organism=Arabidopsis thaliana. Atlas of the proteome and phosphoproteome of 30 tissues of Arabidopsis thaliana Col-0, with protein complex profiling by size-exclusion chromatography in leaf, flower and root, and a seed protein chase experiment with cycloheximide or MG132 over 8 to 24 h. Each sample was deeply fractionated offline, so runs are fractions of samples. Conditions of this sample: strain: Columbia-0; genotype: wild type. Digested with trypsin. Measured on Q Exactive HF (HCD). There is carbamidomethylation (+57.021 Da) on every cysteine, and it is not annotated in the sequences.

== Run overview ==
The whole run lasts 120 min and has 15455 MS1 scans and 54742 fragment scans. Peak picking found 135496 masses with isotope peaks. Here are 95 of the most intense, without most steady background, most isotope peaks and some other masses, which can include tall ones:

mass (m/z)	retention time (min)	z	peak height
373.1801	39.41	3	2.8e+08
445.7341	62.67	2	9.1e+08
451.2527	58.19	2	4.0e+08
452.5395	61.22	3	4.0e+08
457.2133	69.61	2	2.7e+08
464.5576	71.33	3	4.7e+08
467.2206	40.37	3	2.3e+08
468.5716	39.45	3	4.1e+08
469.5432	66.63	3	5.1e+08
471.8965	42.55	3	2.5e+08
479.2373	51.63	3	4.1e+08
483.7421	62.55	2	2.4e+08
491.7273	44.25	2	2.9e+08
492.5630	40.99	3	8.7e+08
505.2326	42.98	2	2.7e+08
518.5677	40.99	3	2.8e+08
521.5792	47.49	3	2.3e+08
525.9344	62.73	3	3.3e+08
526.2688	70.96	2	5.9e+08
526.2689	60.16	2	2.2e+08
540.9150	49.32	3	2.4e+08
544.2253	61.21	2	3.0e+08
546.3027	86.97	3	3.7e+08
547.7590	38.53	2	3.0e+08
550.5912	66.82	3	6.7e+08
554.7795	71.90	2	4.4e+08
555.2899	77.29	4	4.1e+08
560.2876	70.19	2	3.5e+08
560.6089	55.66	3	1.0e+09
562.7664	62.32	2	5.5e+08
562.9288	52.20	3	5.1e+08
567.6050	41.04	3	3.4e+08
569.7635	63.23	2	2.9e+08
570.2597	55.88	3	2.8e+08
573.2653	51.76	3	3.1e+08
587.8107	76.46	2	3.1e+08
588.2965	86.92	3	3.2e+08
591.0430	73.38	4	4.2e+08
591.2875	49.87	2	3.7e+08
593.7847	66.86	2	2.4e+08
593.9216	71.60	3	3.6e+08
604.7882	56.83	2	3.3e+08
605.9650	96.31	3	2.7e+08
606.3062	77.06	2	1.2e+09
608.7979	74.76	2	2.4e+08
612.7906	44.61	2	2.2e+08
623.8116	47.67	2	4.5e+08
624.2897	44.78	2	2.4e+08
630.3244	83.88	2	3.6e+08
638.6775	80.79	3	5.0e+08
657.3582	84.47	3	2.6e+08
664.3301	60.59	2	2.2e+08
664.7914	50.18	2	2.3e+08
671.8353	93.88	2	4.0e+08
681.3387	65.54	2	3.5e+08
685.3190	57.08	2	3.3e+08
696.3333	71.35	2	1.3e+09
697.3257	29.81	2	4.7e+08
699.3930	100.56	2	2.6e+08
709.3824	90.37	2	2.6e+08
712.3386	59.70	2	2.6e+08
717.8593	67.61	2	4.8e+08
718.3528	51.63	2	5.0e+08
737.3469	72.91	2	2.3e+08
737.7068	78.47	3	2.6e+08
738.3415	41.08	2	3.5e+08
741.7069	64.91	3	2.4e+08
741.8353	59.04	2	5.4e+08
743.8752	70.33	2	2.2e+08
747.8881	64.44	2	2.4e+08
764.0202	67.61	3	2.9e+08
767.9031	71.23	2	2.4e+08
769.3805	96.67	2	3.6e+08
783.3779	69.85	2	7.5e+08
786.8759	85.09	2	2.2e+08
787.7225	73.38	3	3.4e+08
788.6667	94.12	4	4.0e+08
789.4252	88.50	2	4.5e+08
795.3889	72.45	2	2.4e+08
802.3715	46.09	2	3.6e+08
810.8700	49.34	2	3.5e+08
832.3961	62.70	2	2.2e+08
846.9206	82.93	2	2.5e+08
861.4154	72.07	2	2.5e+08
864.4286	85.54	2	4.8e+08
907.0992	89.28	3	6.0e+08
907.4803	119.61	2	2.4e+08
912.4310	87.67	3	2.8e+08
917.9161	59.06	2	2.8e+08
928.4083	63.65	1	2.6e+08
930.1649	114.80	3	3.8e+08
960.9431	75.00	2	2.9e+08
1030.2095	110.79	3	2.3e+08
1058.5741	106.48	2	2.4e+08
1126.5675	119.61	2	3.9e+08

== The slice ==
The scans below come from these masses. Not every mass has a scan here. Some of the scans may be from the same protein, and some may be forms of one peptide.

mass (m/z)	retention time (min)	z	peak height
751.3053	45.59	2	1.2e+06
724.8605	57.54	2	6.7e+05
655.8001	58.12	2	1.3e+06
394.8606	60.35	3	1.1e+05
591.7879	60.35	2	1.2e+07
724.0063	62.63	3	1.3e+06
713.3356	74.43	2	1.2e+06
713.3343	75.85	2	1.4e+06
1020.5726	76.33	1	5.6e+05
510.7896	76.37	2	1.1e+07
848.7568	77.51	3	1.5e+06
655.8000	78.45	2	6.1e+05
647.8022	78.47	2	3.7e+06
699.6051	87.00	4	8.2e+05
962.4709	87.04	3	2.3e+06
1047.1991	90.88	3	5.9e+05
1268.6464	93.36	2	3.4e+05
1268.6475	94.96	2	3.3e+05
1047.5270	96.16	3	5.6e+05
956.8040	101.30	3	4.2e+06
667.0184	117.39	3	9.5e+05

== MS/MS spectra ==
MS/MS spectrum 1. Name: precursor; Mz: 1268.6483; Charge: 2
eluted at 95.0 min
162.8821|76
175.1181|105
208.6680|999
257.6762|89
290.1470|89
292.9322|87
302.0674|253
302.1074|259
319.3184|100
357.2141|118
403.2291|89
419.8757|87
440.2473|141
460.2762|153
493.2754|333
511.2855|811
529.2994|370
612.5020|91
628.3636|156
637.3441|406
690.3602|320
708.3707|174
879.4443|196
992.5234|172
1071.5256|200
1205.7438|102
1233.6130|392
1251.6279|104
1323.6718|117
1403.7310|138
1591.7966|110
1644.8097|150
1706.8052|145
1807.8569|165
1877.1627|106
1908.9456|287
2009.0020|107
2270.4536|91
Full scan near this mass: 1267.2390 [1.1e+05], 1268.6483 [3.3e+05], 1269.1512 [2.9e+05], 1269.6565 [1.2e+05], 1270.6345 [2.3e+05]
Peaks accounted for: 460.28 y4; 690.36 y6 +TE; 1233.61 y11; 1403.73 y13 +GI; 1591.80 y15 +TS; 1706.81 y16 +D; 1807.86 y17 +T; 1908.95 y18 +T; 357.21 b4; 529.30 b6 +TA; 628.36 b7 +V; 440.25 b5-H2O; 511.29 b6-H2O
Possible identities:
* SVVATAVTTDTSGIEVDTVTEAELK | high

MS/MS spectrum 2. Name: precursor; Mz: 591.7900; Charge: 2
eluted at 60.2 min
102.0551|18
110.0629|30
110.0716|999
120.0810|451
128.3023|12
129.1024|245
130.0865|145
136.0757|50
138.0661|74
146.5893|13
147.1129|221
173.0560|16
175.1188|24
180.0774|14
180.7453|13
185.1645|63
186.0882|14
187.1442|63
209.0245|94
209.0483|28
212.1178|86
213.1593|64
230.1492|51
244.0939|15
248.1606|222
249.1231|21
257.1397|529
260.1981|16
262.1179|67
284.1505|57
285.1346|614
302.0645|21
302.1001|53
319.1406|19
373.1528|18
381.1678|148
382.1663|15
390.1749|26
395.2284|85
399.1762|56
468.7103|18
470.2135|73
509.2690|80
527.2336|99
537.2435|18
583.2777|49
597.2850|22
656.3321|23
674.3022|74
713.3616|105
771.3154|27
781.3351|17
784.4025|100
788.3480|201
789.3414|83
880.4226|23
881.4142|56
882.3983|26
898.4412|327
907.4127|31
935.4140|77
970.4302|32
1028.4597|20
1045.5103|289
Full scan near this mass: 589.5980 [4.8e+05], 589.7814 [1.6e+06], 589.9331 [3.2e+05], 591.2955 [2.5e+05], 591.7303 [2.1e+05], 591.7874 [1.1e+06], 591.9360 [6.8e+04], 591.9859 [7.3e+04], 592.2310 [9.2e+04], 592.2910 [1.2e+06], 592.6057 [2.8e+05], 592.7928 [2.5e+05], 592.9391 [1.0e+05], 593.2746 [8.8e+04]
Peaks accounted for: 147.11 y1 +K; 248.16 y2 +T; 395.23 y3 +F; 509.27 y4 +N; 656.33 y5 +F; 713.36 y6 +G; 784.40 y7 +A; 898.44 y8 +N; 1045.51 y9 +F; 285.13 b2 +HF; 399.18 b3 +N; 470.21 b4 +A; 527.23 b5 +G; 674.30 b6 +F; 788.35 b7 +N; 935.41 b8 +F; 129.10 y1-H2O; 130.09 y1-NH3; 230.15 y2-H2O; 880.42 y8-H2O; 881.41 y8-NH3; 381.17 b3-H2O; 771.32 b7-NH3; 257.14 a2; 583.28 prec-NH3^2; 186.09 internal NA; 249.12 internal FT; 262.12 internal FN; 319.14 internal GFN; 390.17 internal FNAG; 110.07 imm H; 120.08 imm F
Possible identities:
* HFNAGFNFTK | very high

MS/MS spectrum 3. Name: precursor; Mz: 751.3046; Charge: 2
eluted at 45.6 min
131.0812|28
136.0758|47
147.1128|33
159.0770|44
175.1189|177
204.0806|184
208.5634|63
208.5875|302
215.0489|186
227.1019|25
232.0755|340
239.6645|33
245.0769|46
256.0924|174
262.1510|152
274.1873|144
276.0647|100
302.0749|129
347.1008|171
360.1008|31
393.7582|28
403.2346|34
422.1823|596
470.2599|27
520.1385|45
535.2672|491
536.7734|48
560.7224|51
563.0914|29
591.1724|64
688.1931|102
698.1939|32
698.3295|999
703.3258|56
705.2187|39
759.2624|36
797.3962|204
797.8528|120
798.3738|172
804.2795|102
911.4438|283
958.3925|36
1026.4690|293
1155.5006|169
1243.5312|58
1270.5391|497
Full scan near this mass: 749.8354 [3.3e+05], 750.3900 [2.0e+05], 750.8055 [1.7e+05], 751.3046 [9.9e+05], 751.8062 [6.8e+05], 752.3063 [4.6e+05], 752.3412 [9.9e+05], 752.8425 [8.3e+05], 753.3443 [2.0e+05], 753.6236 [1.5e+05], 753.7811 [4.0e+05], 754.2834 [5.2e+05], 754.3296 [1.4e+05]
Peaks accounted for: 175.12 y1 +R; 262.15 y2 +S; 422.18 y3 +C; 535.27 y4 +I; 698.33 y5 +Y; 797.40 y6 +V; 911.44 y7 +N; 1026.47 y8 +D; 1155.50 y9 +E; 1270.54 y10 +D; 232.08 b2 +AC; 347.10 b3 +D; 591.17 b5 +ED; 705.22 b6 +N; 804.28 b7 +V; 688.19 b6-NH3; 204.08 a2; 245.08 internal DE; 276.06 internal CD; 520.14 internal CDED; 136.08 imm Y
Possible identities:
* ACDEDNVYICSR | very high

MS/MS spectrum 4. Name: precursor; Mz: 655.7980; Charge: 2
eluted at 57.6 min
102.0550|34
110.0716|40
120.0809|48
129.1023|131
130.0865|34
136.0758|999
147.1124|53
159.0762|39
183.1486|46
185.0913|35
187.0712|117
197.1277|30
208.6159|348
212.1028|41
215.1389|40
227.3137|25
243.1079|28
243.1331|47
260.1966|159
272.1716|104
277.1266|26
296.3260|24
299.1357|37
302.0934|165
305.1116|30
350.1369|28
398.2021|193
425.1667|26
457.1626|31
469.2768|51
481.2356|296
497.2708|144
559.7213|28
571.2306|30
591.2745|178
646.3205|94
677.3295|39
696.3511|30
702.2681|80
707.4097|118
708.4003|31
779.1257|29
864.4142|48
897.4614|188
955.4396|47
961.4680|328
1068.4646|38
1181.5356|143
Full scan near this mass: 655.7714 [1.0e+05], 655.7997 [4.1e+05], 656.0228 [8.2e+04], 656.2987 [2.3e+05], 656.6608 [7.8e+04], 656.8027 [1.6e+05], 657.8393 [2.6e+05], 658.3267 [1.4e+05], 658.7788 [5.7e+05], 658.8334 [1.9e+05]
Peaks accounted for: 147.11 y1 +K; 260.20 y2 +L; 864.41 y7; 961.47 y8 +P; 481.24 y8^2; 187.07 b2 +DA; 350.14 b3 +Y; 129.10 y1-H2O; 130.09 y1-NH3; 897.46 y8-CH4SO; 159.08 a2; 212.10 internal PN; 102.06 imm E; 136.08 imm Y
Possible identities:
* DAYPNVM(+15.99)EDLK | high

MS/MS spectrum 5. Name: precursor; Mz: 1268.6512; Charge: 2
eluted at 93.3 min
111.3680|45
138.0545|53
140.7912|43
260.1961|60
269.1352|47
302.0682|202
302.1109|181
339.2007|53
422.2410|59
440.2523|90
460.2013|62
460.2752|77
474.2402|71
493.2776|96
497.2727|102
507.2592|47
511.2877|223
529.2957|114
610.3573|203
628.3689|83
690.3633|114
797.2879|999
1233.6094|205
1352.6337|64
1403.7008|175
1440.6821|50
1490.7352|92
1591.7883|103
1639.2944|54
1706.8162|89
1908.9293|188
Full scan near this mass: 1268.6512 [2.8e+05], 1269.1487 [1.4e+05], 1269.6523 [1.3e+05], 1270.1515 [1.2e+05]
Same precursor as scan 1, but 2 min earlier. The peaks in common include that scan's b7, y4, y6, y11, y13, y15, y16 and y18.
Peaks accounted for: 260.20 y2 +LK; 460.28 y4 +AE; 690.36 y6 +TE; 1233.61 y11; 1403.70 y13 +GI; 1490.74 y14 +S; 1591.79 y15 +T; 1706.82 y16 +D; 1908.93 y18 +TT; 529.30 b6; 628.37 b7 +V; 339.20 b4-H2O; 440.25 b5-H2O; 511.29 b6-H2O; 610.36 b7-H2O
Possible identities:
* SVVATAVTTDTSGIEVDTVTEAELK | high

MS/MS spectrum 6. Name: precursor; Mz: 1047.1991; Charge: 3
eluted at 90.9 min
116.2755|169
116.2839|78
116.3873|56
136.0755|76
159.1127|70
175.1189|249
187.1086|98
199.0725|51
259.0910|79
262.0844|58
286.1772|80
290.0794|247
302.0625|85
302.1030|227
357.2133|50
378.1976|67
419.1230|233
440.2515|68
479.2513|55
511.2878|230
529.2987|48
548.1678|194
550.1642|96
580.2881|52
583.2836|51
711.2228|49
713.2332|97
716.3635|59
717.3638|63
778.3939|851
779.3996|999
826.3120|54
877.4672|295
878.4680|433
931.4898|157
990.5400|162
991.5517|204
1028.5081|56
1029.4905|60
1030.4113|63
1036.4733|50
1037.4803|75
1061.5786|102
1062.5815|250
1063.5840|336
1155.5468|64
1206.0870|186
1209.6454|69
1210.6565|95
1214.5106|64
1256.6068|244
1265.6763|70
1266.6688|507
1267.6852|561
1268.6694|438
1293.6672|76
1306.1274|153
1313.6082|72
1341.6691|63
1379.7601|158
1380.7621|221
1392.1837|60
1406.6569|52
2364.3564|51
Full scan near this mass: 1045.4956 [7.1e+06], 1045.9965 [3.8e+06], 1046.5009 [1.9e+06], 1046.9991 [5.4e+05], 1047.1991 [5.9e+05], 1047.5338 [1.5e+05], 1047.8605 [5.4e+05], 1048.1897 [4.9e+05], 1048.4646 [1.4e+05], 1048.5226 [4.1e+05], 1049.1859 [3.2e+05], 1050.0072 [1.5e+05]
Compared with scan 1, this peptide measures about 603.29 Da heavier. Recurring here: that scan's b4 and b6. Shifted by that mass: scan 1's y6 to 1293.67 (y11 here).
Peaks accounted for: 175.12 y1 +R; 1293.67 y11; 1155.55 y21^2; 1206.09 y22^2 +T; 1256.61 y23^2 +T; 1306.13 y24^2 +V; 1341.67 y25^2 +A; 1392.18 y26^2 +T; 187.11 b2 +SV; 286.18 b3 +V; 357.21 b4 +A; 529.30 b6 +TA; 440.25 b5-H2O; 511.29 b6-H2O; 1028.51 b11-H2O; 159.11 a2
Possible identities:
* SVVATAVTTDTSGIEVDTVTEAELKENGFR | high

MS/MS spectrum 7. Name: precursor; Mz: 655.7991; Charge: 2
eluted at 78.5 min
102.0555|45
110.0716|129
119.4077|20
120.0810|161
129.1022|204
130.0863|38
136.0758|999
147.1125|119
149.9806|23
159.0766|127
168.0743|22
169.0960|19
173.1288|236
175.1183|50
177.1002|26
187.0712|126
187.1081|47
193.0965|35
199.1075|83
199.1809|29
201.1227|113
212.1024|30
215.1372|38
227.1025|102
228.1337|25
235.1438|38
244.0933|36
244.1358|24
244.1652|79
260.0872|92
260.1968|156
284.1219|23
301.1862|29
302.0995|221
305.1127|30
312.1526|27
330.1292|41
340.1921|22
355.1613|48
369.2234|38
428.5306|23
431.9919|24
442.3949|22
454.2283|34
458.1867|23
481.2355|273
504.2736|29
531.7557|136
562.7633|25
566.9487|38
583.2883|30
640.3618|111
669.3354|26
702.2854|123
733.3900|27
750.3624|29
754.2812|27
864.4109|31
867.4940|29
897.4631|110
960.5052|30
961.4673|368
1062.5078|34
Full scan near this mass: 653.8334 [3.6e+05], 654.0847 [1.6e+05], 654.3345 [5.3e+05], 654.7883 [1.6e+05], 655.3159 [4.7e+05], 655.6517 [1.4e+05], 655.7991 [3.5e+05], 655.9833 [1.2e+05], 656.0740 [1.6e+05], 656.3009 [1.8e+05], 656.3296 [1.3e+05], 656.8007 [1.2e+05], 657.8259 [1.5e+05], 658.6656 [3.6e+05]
The same precursor as scan 4, but 21 min later. Recurring here: that scan's b2, y1, y2, y7, y8 and y8^2.
Peaks accounted for: 147.11 y1 +K; 260.20 y2 +L; 750.36 y6; 864.41 y7 +N; 961.47 y8 +P; 481.24 y8^2; 562.76 y9^2 +Y; 187.07 b2 +DA; 129.10 y1-H2O; 130.09 y1-NH3; 897.46 y8-CH4SO; 159.08 a2; 212.10 internal PN; 102.06 imm E; 136.08 imm Y
Possible identities:
* DAYPNVM(+15.99)EDLK | very high

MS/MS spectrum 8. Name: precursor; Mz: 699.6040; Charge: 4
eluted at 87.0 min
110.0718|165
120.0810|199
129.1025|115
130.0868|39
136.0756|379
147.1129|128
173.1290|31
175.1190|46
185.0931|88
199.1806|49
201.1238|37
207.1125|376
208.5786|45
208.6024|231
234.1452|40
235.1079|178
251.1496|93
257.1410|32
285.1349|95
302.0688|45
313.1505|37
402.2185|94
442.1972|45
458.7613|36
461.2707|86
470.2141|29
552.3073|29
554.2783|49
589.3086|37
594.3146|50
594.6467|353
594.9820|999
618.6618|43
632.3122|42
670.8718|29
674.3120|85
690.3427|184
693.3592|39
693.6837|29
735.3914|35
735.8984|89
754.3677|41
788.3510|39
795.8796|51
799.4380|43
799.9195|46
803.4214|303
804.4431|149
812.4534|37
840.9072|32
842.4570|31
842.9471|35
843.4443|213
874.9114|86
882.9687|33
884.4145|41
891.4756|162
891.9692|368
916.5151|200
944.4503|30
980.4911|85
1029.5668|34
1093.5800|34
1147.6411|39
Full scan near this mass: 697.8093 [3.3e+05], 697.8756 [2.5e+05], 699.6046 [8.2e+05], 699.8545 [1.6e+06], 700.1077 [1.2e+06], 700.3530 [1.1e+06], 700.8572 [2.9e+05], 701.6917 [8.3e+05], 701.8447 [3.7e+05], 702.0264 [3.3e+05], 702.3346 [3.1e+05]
Relative to scan 2, the neutral mass is about 1612.82 Da heavier. The peaks in common include scan 2's b2, b4, b6, b7 and y1.
Peaks accounted for: 147.11 y1 +K; 461.27 y4 +KGE; 690.34 y6 +ND; 803.42 y7 +L; 402.22 y7^2; 916.52 y8 +I; 458.76 y8^2; 285.13 b2 +HF; 470.21 b4 +NA; 674.31 b6 +GF; 788.35 b7 +N; 129.10 y1-H2O; 130.09 y1-NH3; 795.88 b14-H2O^2; 874.91 b16-H2O^2; 257.14 a2; 110.07 imm H; 120.08 imm F
Possible identities:
* HFNAGFNFTKDDLTASLILNDKGEK | high

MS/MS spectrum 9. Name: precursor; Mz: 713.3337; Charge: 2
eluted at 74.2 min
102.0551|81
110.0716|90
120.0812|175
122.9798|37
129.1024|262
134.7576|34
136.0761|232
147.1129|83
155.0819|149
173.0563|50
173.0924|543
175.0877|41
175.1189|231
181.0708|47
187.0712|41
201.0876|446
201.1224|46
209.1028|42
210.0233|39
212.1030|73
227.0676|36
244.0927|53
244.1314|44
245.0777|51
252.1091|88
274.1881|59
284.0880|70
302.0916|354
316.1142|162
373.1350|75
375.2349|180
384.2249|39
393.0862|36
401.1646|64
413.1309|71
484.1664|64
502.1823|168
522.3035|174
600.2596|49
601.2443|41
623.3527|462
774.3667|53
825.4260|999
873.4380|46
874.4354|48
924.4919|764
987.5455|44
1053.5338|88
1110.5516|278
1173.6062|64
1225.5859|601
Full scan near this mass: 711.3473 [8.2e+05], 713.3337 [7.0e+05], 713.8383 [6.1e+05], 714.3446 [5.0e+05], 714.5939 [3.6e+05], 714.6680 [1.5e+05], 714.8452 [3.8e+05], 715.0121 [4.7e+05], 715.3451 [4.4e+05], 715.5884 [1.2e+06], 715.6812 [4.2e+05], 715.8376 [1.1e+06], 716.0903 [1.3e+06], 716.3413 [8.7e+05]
Peaks accounted for: 175.12 y1 +R; 274.19 y2 +V; 375.23 y3 +T; 522.30 y4 +F; 623.35 y5 +T; 825.43 y6 +W(+15.99); 924.49 y7 +V; 1053.53 y8 +E; 1110.55 y9 +G; 1225.59 y10 +D; 201.09 b2 +AE; 316.11 b3 +D; 373.14 b4 +G; 502.18 b5 +E; 601.24 b6 +V; 484.17 b5-H2O; 173.09 a2; 173.06 internal DG; 187.07 internal GE; 201.12 internal TV; 227.07 internal ED-H2O; 245.08 internal ED; 401.16 internal DGEV; 102.06 imm E; 120.08 imm F
Possible identities:
* AEDGEVW(+15.99)TFTVR | high

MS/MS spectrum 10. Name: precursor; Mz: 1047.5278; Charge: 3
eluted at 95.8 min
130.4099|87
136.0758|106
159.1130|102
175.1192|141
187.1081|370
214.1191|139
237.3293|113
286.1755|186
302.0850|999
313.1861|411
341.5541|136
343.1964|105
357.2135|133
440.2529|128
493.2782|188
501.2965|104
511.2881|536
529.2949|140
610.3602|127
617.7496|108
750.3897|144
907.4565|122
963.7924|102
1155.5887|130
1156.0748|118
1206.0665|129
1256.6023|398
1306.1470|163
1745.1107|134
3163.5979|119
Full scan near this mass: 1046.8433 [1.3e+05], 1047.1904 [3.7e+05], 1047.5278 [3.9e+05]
Peaks accounted for: 175.12 y1 +R; 750.39 y6; 1206.07 y22^2; 1256.60 y23^2 +T; 1306.15 y24^2 +V; 187.11 b2 +SV; 286.18 b3 +V; 357.21 b4 +A; 529.29 b6 +TA; 440.25 b5-H2O; 511.29 b6-H2O; 610.36 b7-H2O; 159.11 a2; 343.20 internal VATA
Possible identities:
* SVVATAVTTDTSGIEVDTVTEAELKENGFR selected as M+1 | high

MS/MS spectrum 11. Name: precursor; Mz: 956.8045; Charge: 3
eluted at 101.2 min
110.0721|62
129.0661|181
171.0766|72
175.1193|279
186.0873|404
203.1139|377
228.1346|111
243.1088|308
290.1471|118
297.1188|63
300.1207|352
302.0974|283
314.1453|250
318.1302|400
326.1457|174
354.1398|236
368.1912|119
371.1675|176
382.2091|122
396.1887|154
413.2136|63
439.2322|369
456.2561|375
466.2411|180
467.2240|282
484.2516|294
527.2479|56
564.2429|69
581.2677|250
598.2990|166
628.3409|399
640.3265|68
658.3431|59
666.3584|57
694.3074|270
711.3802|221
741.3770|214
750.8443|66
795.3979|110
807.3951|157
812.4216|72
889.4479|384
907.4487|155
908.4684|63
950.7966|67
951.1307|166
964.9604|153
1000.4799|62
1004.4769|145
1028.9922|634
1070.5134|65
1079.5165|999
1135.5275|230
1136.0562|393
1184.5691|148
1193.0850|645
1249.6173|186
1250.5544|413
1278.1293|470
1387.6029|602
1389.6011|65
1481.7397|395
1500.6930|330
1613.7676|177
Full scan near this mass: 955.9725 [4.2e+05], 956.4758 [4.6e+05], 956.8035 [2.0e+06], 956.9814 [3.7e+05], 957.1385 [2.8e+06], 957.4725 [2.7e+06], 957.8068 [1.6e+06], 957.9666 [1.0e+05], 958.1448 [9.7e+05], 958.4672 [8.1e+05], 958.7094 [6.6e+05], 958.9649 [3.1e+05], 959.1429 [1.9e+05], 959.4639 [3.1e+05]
Peaks accounted for: 175.12 y1 +R; 290.15 y2 +D; 628.34 y5 +PQI; 889.45 y7 +FN; 1004.48 y8 +D; 1135.53 y9 +M; 1250.55 y10 +D; 1387.60 y11 +H; 694.31 y11^2; 1500.69 y12 +I; 750.84 y12^2; 1613.77 y13 +I; 807.40 y13^2; 907.45 y15^2 +TV; 964.96 y16^2 +D; 1000.48 y17^2 +A; 1028.99 y18^2 +G; 1079.52 y19^2 +T; 1136.06 y20^2 +L; 1193.09 y21^2 +N; 1249.62 y22^2 +L; 1278.13 y23^2 +G; 129.07 b2 +AG; 186.09 b3 +G; 314.15 b4 +Q; 371.17 b5 +G; 484.25 b6 +L; 598.30 b7 +N; 711.38 b8 +L; 812.42 b9 +T; 1070.51 y19-H2O^2; 1184.57 y21-NH3^2; 297.12 b4-NH3; 354.14 b5-NH3; 466.24 b6-H2O; 467.22 b6-NH3; 581.27 b7-NH3; 795.40 b9-NH3; 456.26 a6; 950.80 prec-H2O^3; 951.13 prec-NH3^3; 228.13 internal LN; 243.11 internal GGQ; 413.21 internal QGLN; 110.07 imm H
Possible identities:
* AGGQGLNLTGADTVIIHDMDFNPQIDR | very high

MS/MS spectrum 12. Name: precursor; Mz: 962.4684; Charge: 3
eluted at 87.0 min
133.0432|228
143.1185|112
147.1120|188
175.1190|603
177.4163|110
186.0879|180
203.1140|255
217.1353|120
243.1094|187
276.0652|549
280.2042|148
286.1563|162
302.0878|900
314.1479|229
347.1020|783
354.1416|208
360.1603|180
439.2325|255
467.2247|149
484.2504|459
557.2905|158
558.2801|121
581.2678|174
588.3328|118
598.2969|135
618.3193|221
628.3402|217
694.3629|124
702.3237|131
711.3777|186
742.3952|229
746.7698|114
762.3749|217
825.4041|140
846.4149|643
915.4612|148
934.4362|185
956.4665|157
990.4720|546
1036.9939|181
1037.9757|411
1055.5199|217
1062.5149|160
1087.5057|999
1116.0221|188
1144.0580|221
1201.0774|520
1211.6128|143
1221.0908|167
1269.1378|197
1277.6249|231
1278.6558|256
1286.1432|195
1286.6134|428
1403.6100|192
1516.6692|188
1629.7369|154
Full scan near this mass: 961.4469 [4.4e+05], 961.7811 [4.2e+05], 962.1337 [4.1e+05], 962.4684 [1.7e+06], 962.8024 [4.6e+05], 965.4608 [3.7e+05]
Peaks accounted for: 175.12 y1 +R; 628.34 y5; 742.40 y6 +N; 1403.61 y11; 1516.67 y12 +I; 1629.74 y13 +I; 915.46 y15^2 +TV; 1036.99 y18^2 +GAD; 1087.51 y19^2 +T; 1144.06 y20^2 +L; 1201.08 y21^2 +N; 1286.14 y23^2 +GL; 186.09 b3 +AGG; 314.15 b4 +Q; 484.25 b6 +GL; 598.30 b7 +N; 711.38 b8 +L; 1055.52 b12; 1277.62 y23-NH3^2; 354.14 b5-NH3; 467.22 b6-NH3; 581.27 b7-NH3; 694.36 b8-NH3; 956.47 prec-NH3^3; 243.11 internal GGQ
Possible identities:
* AGGQGLNLTGADTVIIHDM(+15.99)DFNPQIDR selected as M+1 | very high

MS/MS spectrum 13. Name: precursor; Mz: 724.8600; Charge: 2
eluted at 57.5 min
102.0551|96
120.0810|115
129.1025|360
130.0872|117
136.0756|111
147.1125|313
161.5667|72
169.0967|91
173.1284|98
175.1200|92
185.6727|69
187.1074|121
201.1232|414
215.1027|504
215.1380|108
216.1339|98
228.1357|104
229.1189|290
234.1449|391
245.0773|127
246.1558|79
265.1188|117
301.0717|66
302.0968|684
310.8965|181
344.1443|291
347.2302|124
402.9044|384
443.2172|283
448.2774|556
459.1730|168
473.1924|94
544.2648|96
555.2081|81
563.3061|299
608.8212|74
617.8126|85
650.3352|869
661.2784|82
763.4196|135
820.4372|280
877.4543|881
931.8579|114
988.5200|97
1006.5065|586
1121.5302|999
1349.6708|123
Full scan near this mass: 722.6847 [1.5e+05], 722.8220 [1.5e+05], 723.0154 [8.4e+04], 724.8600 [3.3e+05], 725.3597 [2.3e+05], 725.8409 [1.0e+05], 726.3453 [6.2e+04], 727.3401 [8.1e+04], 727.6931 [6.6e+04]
Peaks accounted for: 147.11 y1 +K; 234.14 y2 +S; 347.23 y3 +I; 448.28 y4 +T; 563.31 y5 +N(+0.98); 650.34 y6 +S; 763.42 y7 +I; 820.44 y8 +G; 877.45 y9 +G; 1006.51 y10 +E; 1121.53 y11 +D; 617.81 y12^2 +I; 215.10 b2 +VD; 443.22 b4 +ID; 129.10 y1-H2O; 130.09 y1-NH3; 216.13 y2-H2O; 187.11 a2; 173.13 internal IS-CO; 201.12 internal IS; 215.14 internal TI; 228.14 internal GGI; 229.12 internal DI; 245.08 internal DE; 302.10 internal DEG; 344.14 internal DID; 102.06 imm E
Possible identities:
* VDIDEGGISN(+0.98)TISK | very high

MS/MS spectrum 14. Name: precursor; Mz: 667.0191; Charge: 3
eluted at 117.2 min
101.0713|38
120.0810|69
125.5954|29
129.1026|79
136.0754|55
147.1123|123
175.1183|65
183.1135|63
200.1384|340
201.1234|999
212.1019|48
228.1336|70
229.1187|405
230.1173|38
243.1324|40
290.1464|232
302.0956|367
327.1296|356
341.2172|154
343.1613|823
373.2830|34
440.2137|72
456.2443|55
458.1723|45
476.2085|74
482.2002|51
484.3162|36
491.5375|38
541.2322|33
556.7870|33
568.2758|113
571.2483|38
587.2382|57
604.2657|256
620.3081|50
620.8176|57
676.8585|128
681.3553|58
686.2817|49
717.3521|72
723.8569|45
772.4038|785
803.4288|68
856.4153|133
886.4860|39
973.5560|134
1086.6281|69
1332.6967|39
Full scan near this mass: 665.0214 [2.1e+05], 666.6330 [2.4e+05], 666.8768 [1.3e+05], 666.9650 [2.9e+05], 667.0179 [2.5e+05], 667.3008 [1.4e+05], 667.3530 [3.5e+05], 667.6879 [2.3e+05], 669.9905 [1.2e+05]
Peaks accounted for: 147.11 y1 +K; 373.28 y3 +LL; 973.56 y8; 1086.63 y9 +L; 1332.70 y11 +DM; 772.40 y13^2 +PN; 229.12 b2 +DI; 343.16 b3 +N; 456.24 b4 +I; 129.10 y1-H2O; 484.32 y4-H2O; 201.12 a2; 200.14 internal IN-CO; 212.10 internal PN; 228.13 internal IN; 243.13 internal EL; 327.13 internal PND; 341.22 internal INI; 440.21 internal IPND; 458.17 internal PNDM; 686.28 internal PNDMLD
Possible identities:
* DINIPNDMLDVEKELLK | very high

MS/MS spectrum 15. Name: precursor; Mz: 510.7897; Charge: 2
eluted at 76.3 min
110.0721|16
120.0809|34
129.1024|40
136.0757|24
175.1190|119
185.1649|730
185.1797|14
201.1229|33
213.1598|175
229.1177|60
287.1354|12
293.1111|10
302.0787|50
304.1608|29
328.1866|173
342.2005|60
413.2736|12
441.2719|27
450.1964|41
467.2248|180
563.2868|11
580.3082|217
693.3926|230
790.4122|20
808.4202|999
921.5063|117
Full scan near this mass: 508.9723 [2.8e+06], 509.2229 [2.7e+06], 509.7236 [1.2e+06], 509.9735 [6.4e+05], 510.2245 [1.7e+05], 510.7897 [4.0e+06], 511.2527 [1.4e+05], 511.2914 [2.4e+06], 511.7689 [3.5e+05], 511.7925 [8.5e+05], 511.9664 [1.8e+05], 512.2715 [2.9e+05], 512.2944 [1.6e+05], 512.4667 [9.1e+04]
Peaks accounted for: 175.12 y1 +R; 304.16 y2 +E; 467.22 y3 +Y; 580.31 y4 +L; 693.39 y5 +L; 808.42 y6 +D; 921.51 y7 +I; 213.16 b2 +VI; 328.19 b3 +D; 441.27 b4 +L; 287.14 y2-NH3; 450.20 y3-NH3; 563.29 y4-NH3; 790.41 y6-H2O; 185.16 a2; 413.27 a4; 201.12 internal ID-CO; 229.12 internal ID; 293.11 internal YE; 342.20 internal IDL; 136.08 imm Y
Possible identities:
* VIDLLYER | very high

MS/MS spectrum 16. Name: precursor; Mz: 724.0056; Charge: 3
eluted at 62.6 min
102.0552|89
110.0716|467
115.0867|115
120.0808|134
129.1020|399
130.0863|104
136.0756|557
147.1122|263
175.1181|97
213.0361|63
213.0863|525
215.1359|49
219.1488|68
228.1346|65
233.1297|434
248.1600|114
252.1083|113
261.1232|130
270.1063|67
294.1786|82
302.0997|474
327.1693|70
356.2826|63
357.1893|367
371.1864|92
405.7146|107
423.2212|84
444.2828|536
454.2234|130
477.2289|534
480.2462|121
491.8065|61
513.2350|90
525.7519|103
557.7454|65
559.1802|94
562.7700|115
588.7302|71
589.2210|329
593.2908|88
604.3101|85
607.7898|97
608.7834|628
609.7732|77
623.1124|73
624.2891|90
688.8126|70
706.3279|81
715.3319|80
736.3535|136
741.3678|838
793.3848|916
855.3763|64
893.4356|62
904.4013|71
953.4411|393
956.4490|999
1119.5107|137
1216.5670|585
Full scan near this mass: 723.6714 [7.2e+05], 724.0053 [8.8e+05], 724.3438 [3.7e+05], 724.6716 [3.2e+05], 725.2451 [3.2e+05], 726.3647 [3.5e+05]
Peaks accounted for: 147.11 y1 +K; 423.22 y3 +FE; 480.25 y4 +G; 736.35 y7 +GAQ; 793.38 y8 +G; 956.45 y9 +Y; 1119.51 y10 +Y; 1216.57 y11 +P; 608.78 y11^2; 252.11 b2 +HN; 741.37 b6; 371.19 b6^2; 953.44 b8 +PD; 477.23 b8^2; 525.75 b9^2 +P; 688.81 b11^2 +YY; 129.10 y1-H2O; 130.09 y1-NH3; 893.44 y16-NH3^2; 624.29 b5-H2O; 213.09 internal PD; 233.13 internal PY-CO; 261.12 internal PY; 102.06 imm E; 110.07 imm H; 120.08 imm F; 136.08 imm Y
Possible identities:
* HNDKFVPDPYYGGAQGFEK selected as M+1 | very high

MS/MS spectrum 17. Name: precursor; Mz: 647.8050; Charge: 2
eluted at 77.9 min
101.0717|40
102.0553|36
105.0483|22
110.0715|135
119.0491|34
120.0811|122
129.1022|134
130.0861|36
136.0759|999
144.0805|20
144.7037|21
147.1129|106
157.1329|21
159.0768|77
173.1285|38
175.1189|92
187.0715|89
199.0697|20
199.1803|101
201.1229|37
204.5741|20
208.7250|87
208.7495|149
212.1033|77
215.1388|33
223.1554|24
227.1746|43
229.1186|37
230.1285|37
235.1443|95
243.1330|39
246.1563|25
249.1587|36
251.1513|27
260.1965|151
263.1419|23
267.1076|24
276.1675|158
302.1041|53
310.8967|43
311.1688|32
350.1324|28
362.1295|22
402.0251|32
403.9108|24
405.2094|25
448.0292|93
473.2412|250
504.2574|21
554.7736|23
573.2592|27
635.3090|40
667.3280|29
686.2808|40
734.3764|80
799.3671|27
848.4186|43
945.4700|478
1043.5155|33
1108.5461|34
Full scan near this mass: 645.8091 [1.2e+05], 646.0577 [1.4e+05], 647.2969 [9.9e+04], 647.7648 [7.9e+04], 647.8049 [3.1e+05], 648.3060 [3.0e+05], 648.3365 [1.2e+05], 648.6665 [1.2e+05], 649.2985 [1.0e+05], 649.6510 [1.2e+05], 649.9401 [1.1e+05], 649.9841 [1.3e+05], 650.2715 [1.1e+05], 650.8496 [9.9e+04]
Relative to scan 4, this peptide measures about 15.99 Da lighter. The peaks in common include scan 4's b2, b3, y1 and y2. Shifted by that mass, divided by the ion's charge: that scan's y7 to 848.42, y8 to 945.47, y8^2 to 473.24.
Peaks accounted for: 147.11 y1 +K; 260.20 y2 +L; 635.31 y5 +MED; 734.38 y6 +V; 848.42 y7 +N; 945.47 y8 +P; 473.24 y8^2; 1108.55 y9 +Y; 554.77 y9^2; 187.07 b2 +DA; 350.13 b3 +Y; 129.10 y1-H2O; 130.09 y1-NH3; 159.08 a2; 201.12 internal DL-CO; 212.10 internal PN; 229.12 internal DL; 311.17 internal PNV; 686.28 internal PNVMED; 102.06 imm E; 136.08 imm Y
Possible identities:
* DAYPNVMEDLK | very high

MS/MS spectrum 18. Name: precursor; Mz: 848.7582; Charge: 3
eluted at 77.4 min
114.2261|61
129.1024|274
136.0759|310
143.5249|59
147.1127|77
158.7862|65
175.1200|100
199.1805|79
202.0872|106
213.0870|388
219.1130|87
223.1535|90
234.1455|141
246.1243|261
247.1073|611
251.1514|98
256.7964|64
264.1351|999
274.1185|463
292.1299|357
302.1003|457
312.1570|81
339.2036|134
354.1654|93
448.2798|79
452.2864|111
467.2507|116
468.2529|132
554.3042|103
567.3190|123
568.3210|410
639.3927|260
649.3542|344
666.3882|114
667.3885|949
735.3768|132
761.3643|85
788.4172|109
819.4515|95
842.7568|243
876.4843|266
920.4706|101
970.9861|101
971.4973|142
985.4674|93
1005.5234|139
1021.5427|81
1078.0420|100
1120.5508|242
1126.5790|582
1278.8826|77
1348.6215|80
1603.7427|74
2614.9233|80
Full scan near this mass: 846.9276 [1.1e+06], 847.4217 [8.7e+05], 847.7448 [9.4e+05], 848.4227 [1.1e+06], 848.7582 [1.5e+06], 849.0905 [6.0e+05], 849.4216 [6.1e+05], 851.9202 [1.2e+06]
Peaks accounted for: 147.11 y1 +K; 234.15 y2 +S; 448.28 y4 +TI; 649.35 y6 +SN; 819.45 y8 +GI; 876.48 y9 +G; 1005.52 y10 +E; 1120.55 y11 +D; 788.42 y15^2; 920.47 y17^2 +TY; 970.99 y18^2 +T; 1078.04 y20^2 +DV; 1126.58 y21^2 +P; 292.13 b2 +QY; 129.10 y1-H2O; 274.12 b2-H2O; 761.36 b13-NH3^2; 264.14 a2; 842.76 prec-NH3^3; 213.09 internal PD; 302.10 internal DEG; 312.16 internal PDV; 136.08 imm Y
Possible identities:
* QYPDVTTYKVDIDEGGISNTISK selected as M+1 | very high

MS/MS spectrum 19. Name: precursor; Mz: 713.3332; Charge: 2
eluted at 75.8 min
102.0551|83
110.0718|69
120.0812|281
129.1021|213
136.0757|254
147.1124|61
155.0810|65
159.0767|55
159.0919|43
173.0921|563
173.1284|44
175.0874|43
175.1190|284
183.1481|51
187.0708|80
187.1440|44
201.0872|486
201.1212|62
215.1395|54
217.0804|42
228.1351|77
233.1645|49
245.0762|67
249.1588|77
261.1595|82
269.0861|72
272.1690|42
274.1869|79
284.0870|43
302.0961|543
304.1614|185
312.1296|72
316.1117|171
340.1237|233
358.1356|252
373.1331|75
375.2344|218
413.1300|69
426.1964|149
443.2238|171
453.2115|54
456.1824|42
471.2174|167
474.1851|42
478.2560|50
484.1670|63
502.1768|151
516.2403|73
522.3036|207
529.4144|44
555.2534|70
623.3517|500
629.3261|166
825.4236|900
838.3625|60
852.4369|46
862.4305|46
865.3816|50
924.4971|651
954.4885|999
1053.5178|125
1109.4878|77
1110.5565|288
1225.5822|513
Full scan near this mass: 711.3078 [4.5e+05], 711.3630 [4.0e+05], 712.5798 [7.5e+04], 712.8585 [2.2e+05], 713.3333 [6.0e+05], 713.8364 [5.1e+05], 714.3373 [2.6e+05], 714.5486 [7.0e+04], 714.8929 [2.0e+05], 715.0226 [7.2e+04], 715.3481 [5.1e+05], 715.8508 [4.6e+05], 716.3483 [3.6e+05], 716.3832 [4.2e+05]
Same precursor as scan 9, but 2 min later. Recurring here: scan 9's y2, y3, y4, y5, y6, y7, y9 and y10.
Peaks accounted for: 175.12 y1 +R; 274.19 y2 +V; 375.23 y3 +T; 522.30 y4 +F; 623.35 y5 +T; 825.42 y6 +W(+15.99); 924.50 y7 +V; 1110.56 y9 +GE; 1225.58 y10 +D; 201.09 b2 +AE; 316.11 b3 +D; 373.13 b4 +G; 502.18 b5 +E; 484.17 b5-H2O; 173.09 a2; 474.19 a5; 159.08 internal GE-CO; 173.13 internal TV-CO; 187.07 internal GE; 201.12 internal TV; 217.08 internal ED-CO; 245.08 internal ED; 284.09 internal EDG-H2O; 302.10 internal EDG; 102.06 imm E; 120.08 imm F; 159.09 imm W
Possible identities:
* AEDGEVW(+15.99)TFTVR | high

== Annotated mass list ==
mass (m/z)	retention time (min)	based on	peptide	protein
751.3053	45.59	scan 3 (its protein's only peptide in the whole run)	ACDEDNVYICSR	Cysteine/Histidine-rich C1 domain family protein (A0A178UDU4) (rests on one peptide)
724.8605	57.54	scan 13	VDIDEGGISN(+0.98)TISK	At2g35010
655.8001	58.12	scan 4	DAYPNVM(+15.99)EDLK	Transcription initiation factor IIE subunit beta (A0A178UVI2)
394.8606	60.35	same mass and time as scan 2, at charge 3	HFNAGFNFTK	VDAC3
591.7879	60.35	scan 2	HFNAGFNFTK	VDAC3
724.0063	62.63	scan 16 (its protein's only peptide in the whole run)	HNDKFVPDPYYGGAQGFEK selected as M+1	ADP-ribosyl cyclase/cyclic ADP-ribose hydrolase (B7U881) (rests on one peptide)
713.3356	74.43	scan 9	AEDGEVW(+15.99)TFTVR	PKP1
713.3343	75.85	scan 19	AEDGEVW(+15.99)TFTVR	PKP1
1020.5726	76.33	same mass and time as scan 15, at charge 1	VIDLLYER	Transcription initiation factor IIE subunit beta (A0A178UVI2)
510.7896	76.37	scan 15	VIDLLYER	Transcription initiation factor IIE subunit beta (A0A178UVI2)
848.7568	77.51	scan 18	QYPDVTTYKVDIDEGGISNTISK selected as M+1	At2g35010
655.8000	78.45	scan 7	DAYPNVM(+15.99)EDLK	Transcription initiation factor IIE subunit beta (A0A178UVI2)
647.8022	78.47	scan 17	DAYPNVMEDLK	Transcription initiation factor IIE subunit beta (A0A178UVI2)
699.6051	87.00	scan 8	HFNAGFNFTKDDLTASLILNDKGEK	VDAC3
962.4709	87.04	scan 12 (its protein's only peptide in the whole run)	AGGQGLNLTGADTVIIHDM(+15.99)DFNPQIDR selected as M+1	ETL1 (rests on one peptide)
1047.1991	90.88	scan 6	SVVATAVTTDTSGIEVDTVTEAELKENGFR	PKP1
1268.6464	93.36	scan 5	SVVATAVTTDTSGIEVDTVTEAELK	PKP1
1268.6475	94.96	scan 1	SVVATAVTTDTSGIEVDTVTEAELK	PKP1
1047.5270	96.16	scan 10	SVVATAVTTDTSGIEVDTVTEAELKENGFR selected as M+1	PKP1
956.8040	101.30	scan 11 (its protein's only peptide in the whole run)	AGGQGLNLTGADTVIIHDMDFNPQIDR	ETL1 (rests on one peptide)
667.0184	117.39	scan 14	DINIPNDMLDVEKELLK	Transcription initiation factor IIE subunit beta (A0A178UVI2)

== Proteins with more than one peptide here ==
- Scans 1, 5, 6, 9, 10 and 19: 3 peptides of Plastidial pyruvate kinase 1, chloroplastic (PKP1, Q9LIK0). These scans cover residues 85-114 and 200-211 of its 596 residues.
- Scans 2 and 8: 2 peptides of Mitochondrial outer membrane protein porin 3 (VDAC3, Q9SMX3). These scans cover residues 157-181 of its 274 residues.
- Scans 4, 7, 14, 15 and 17: 3 peptides of Transcription initiation factor IIE subunit beta (At4g20330, A0A178UVI2). These scans cover residues 81-88, 160-170 and 210-226 of its 286 residues.
- Scans 13 and 18: 2 peptides of Thioredoxin O1, mitochondrial (At2g35010, O64764). These scans cover residues 134-156 of its 194 residues.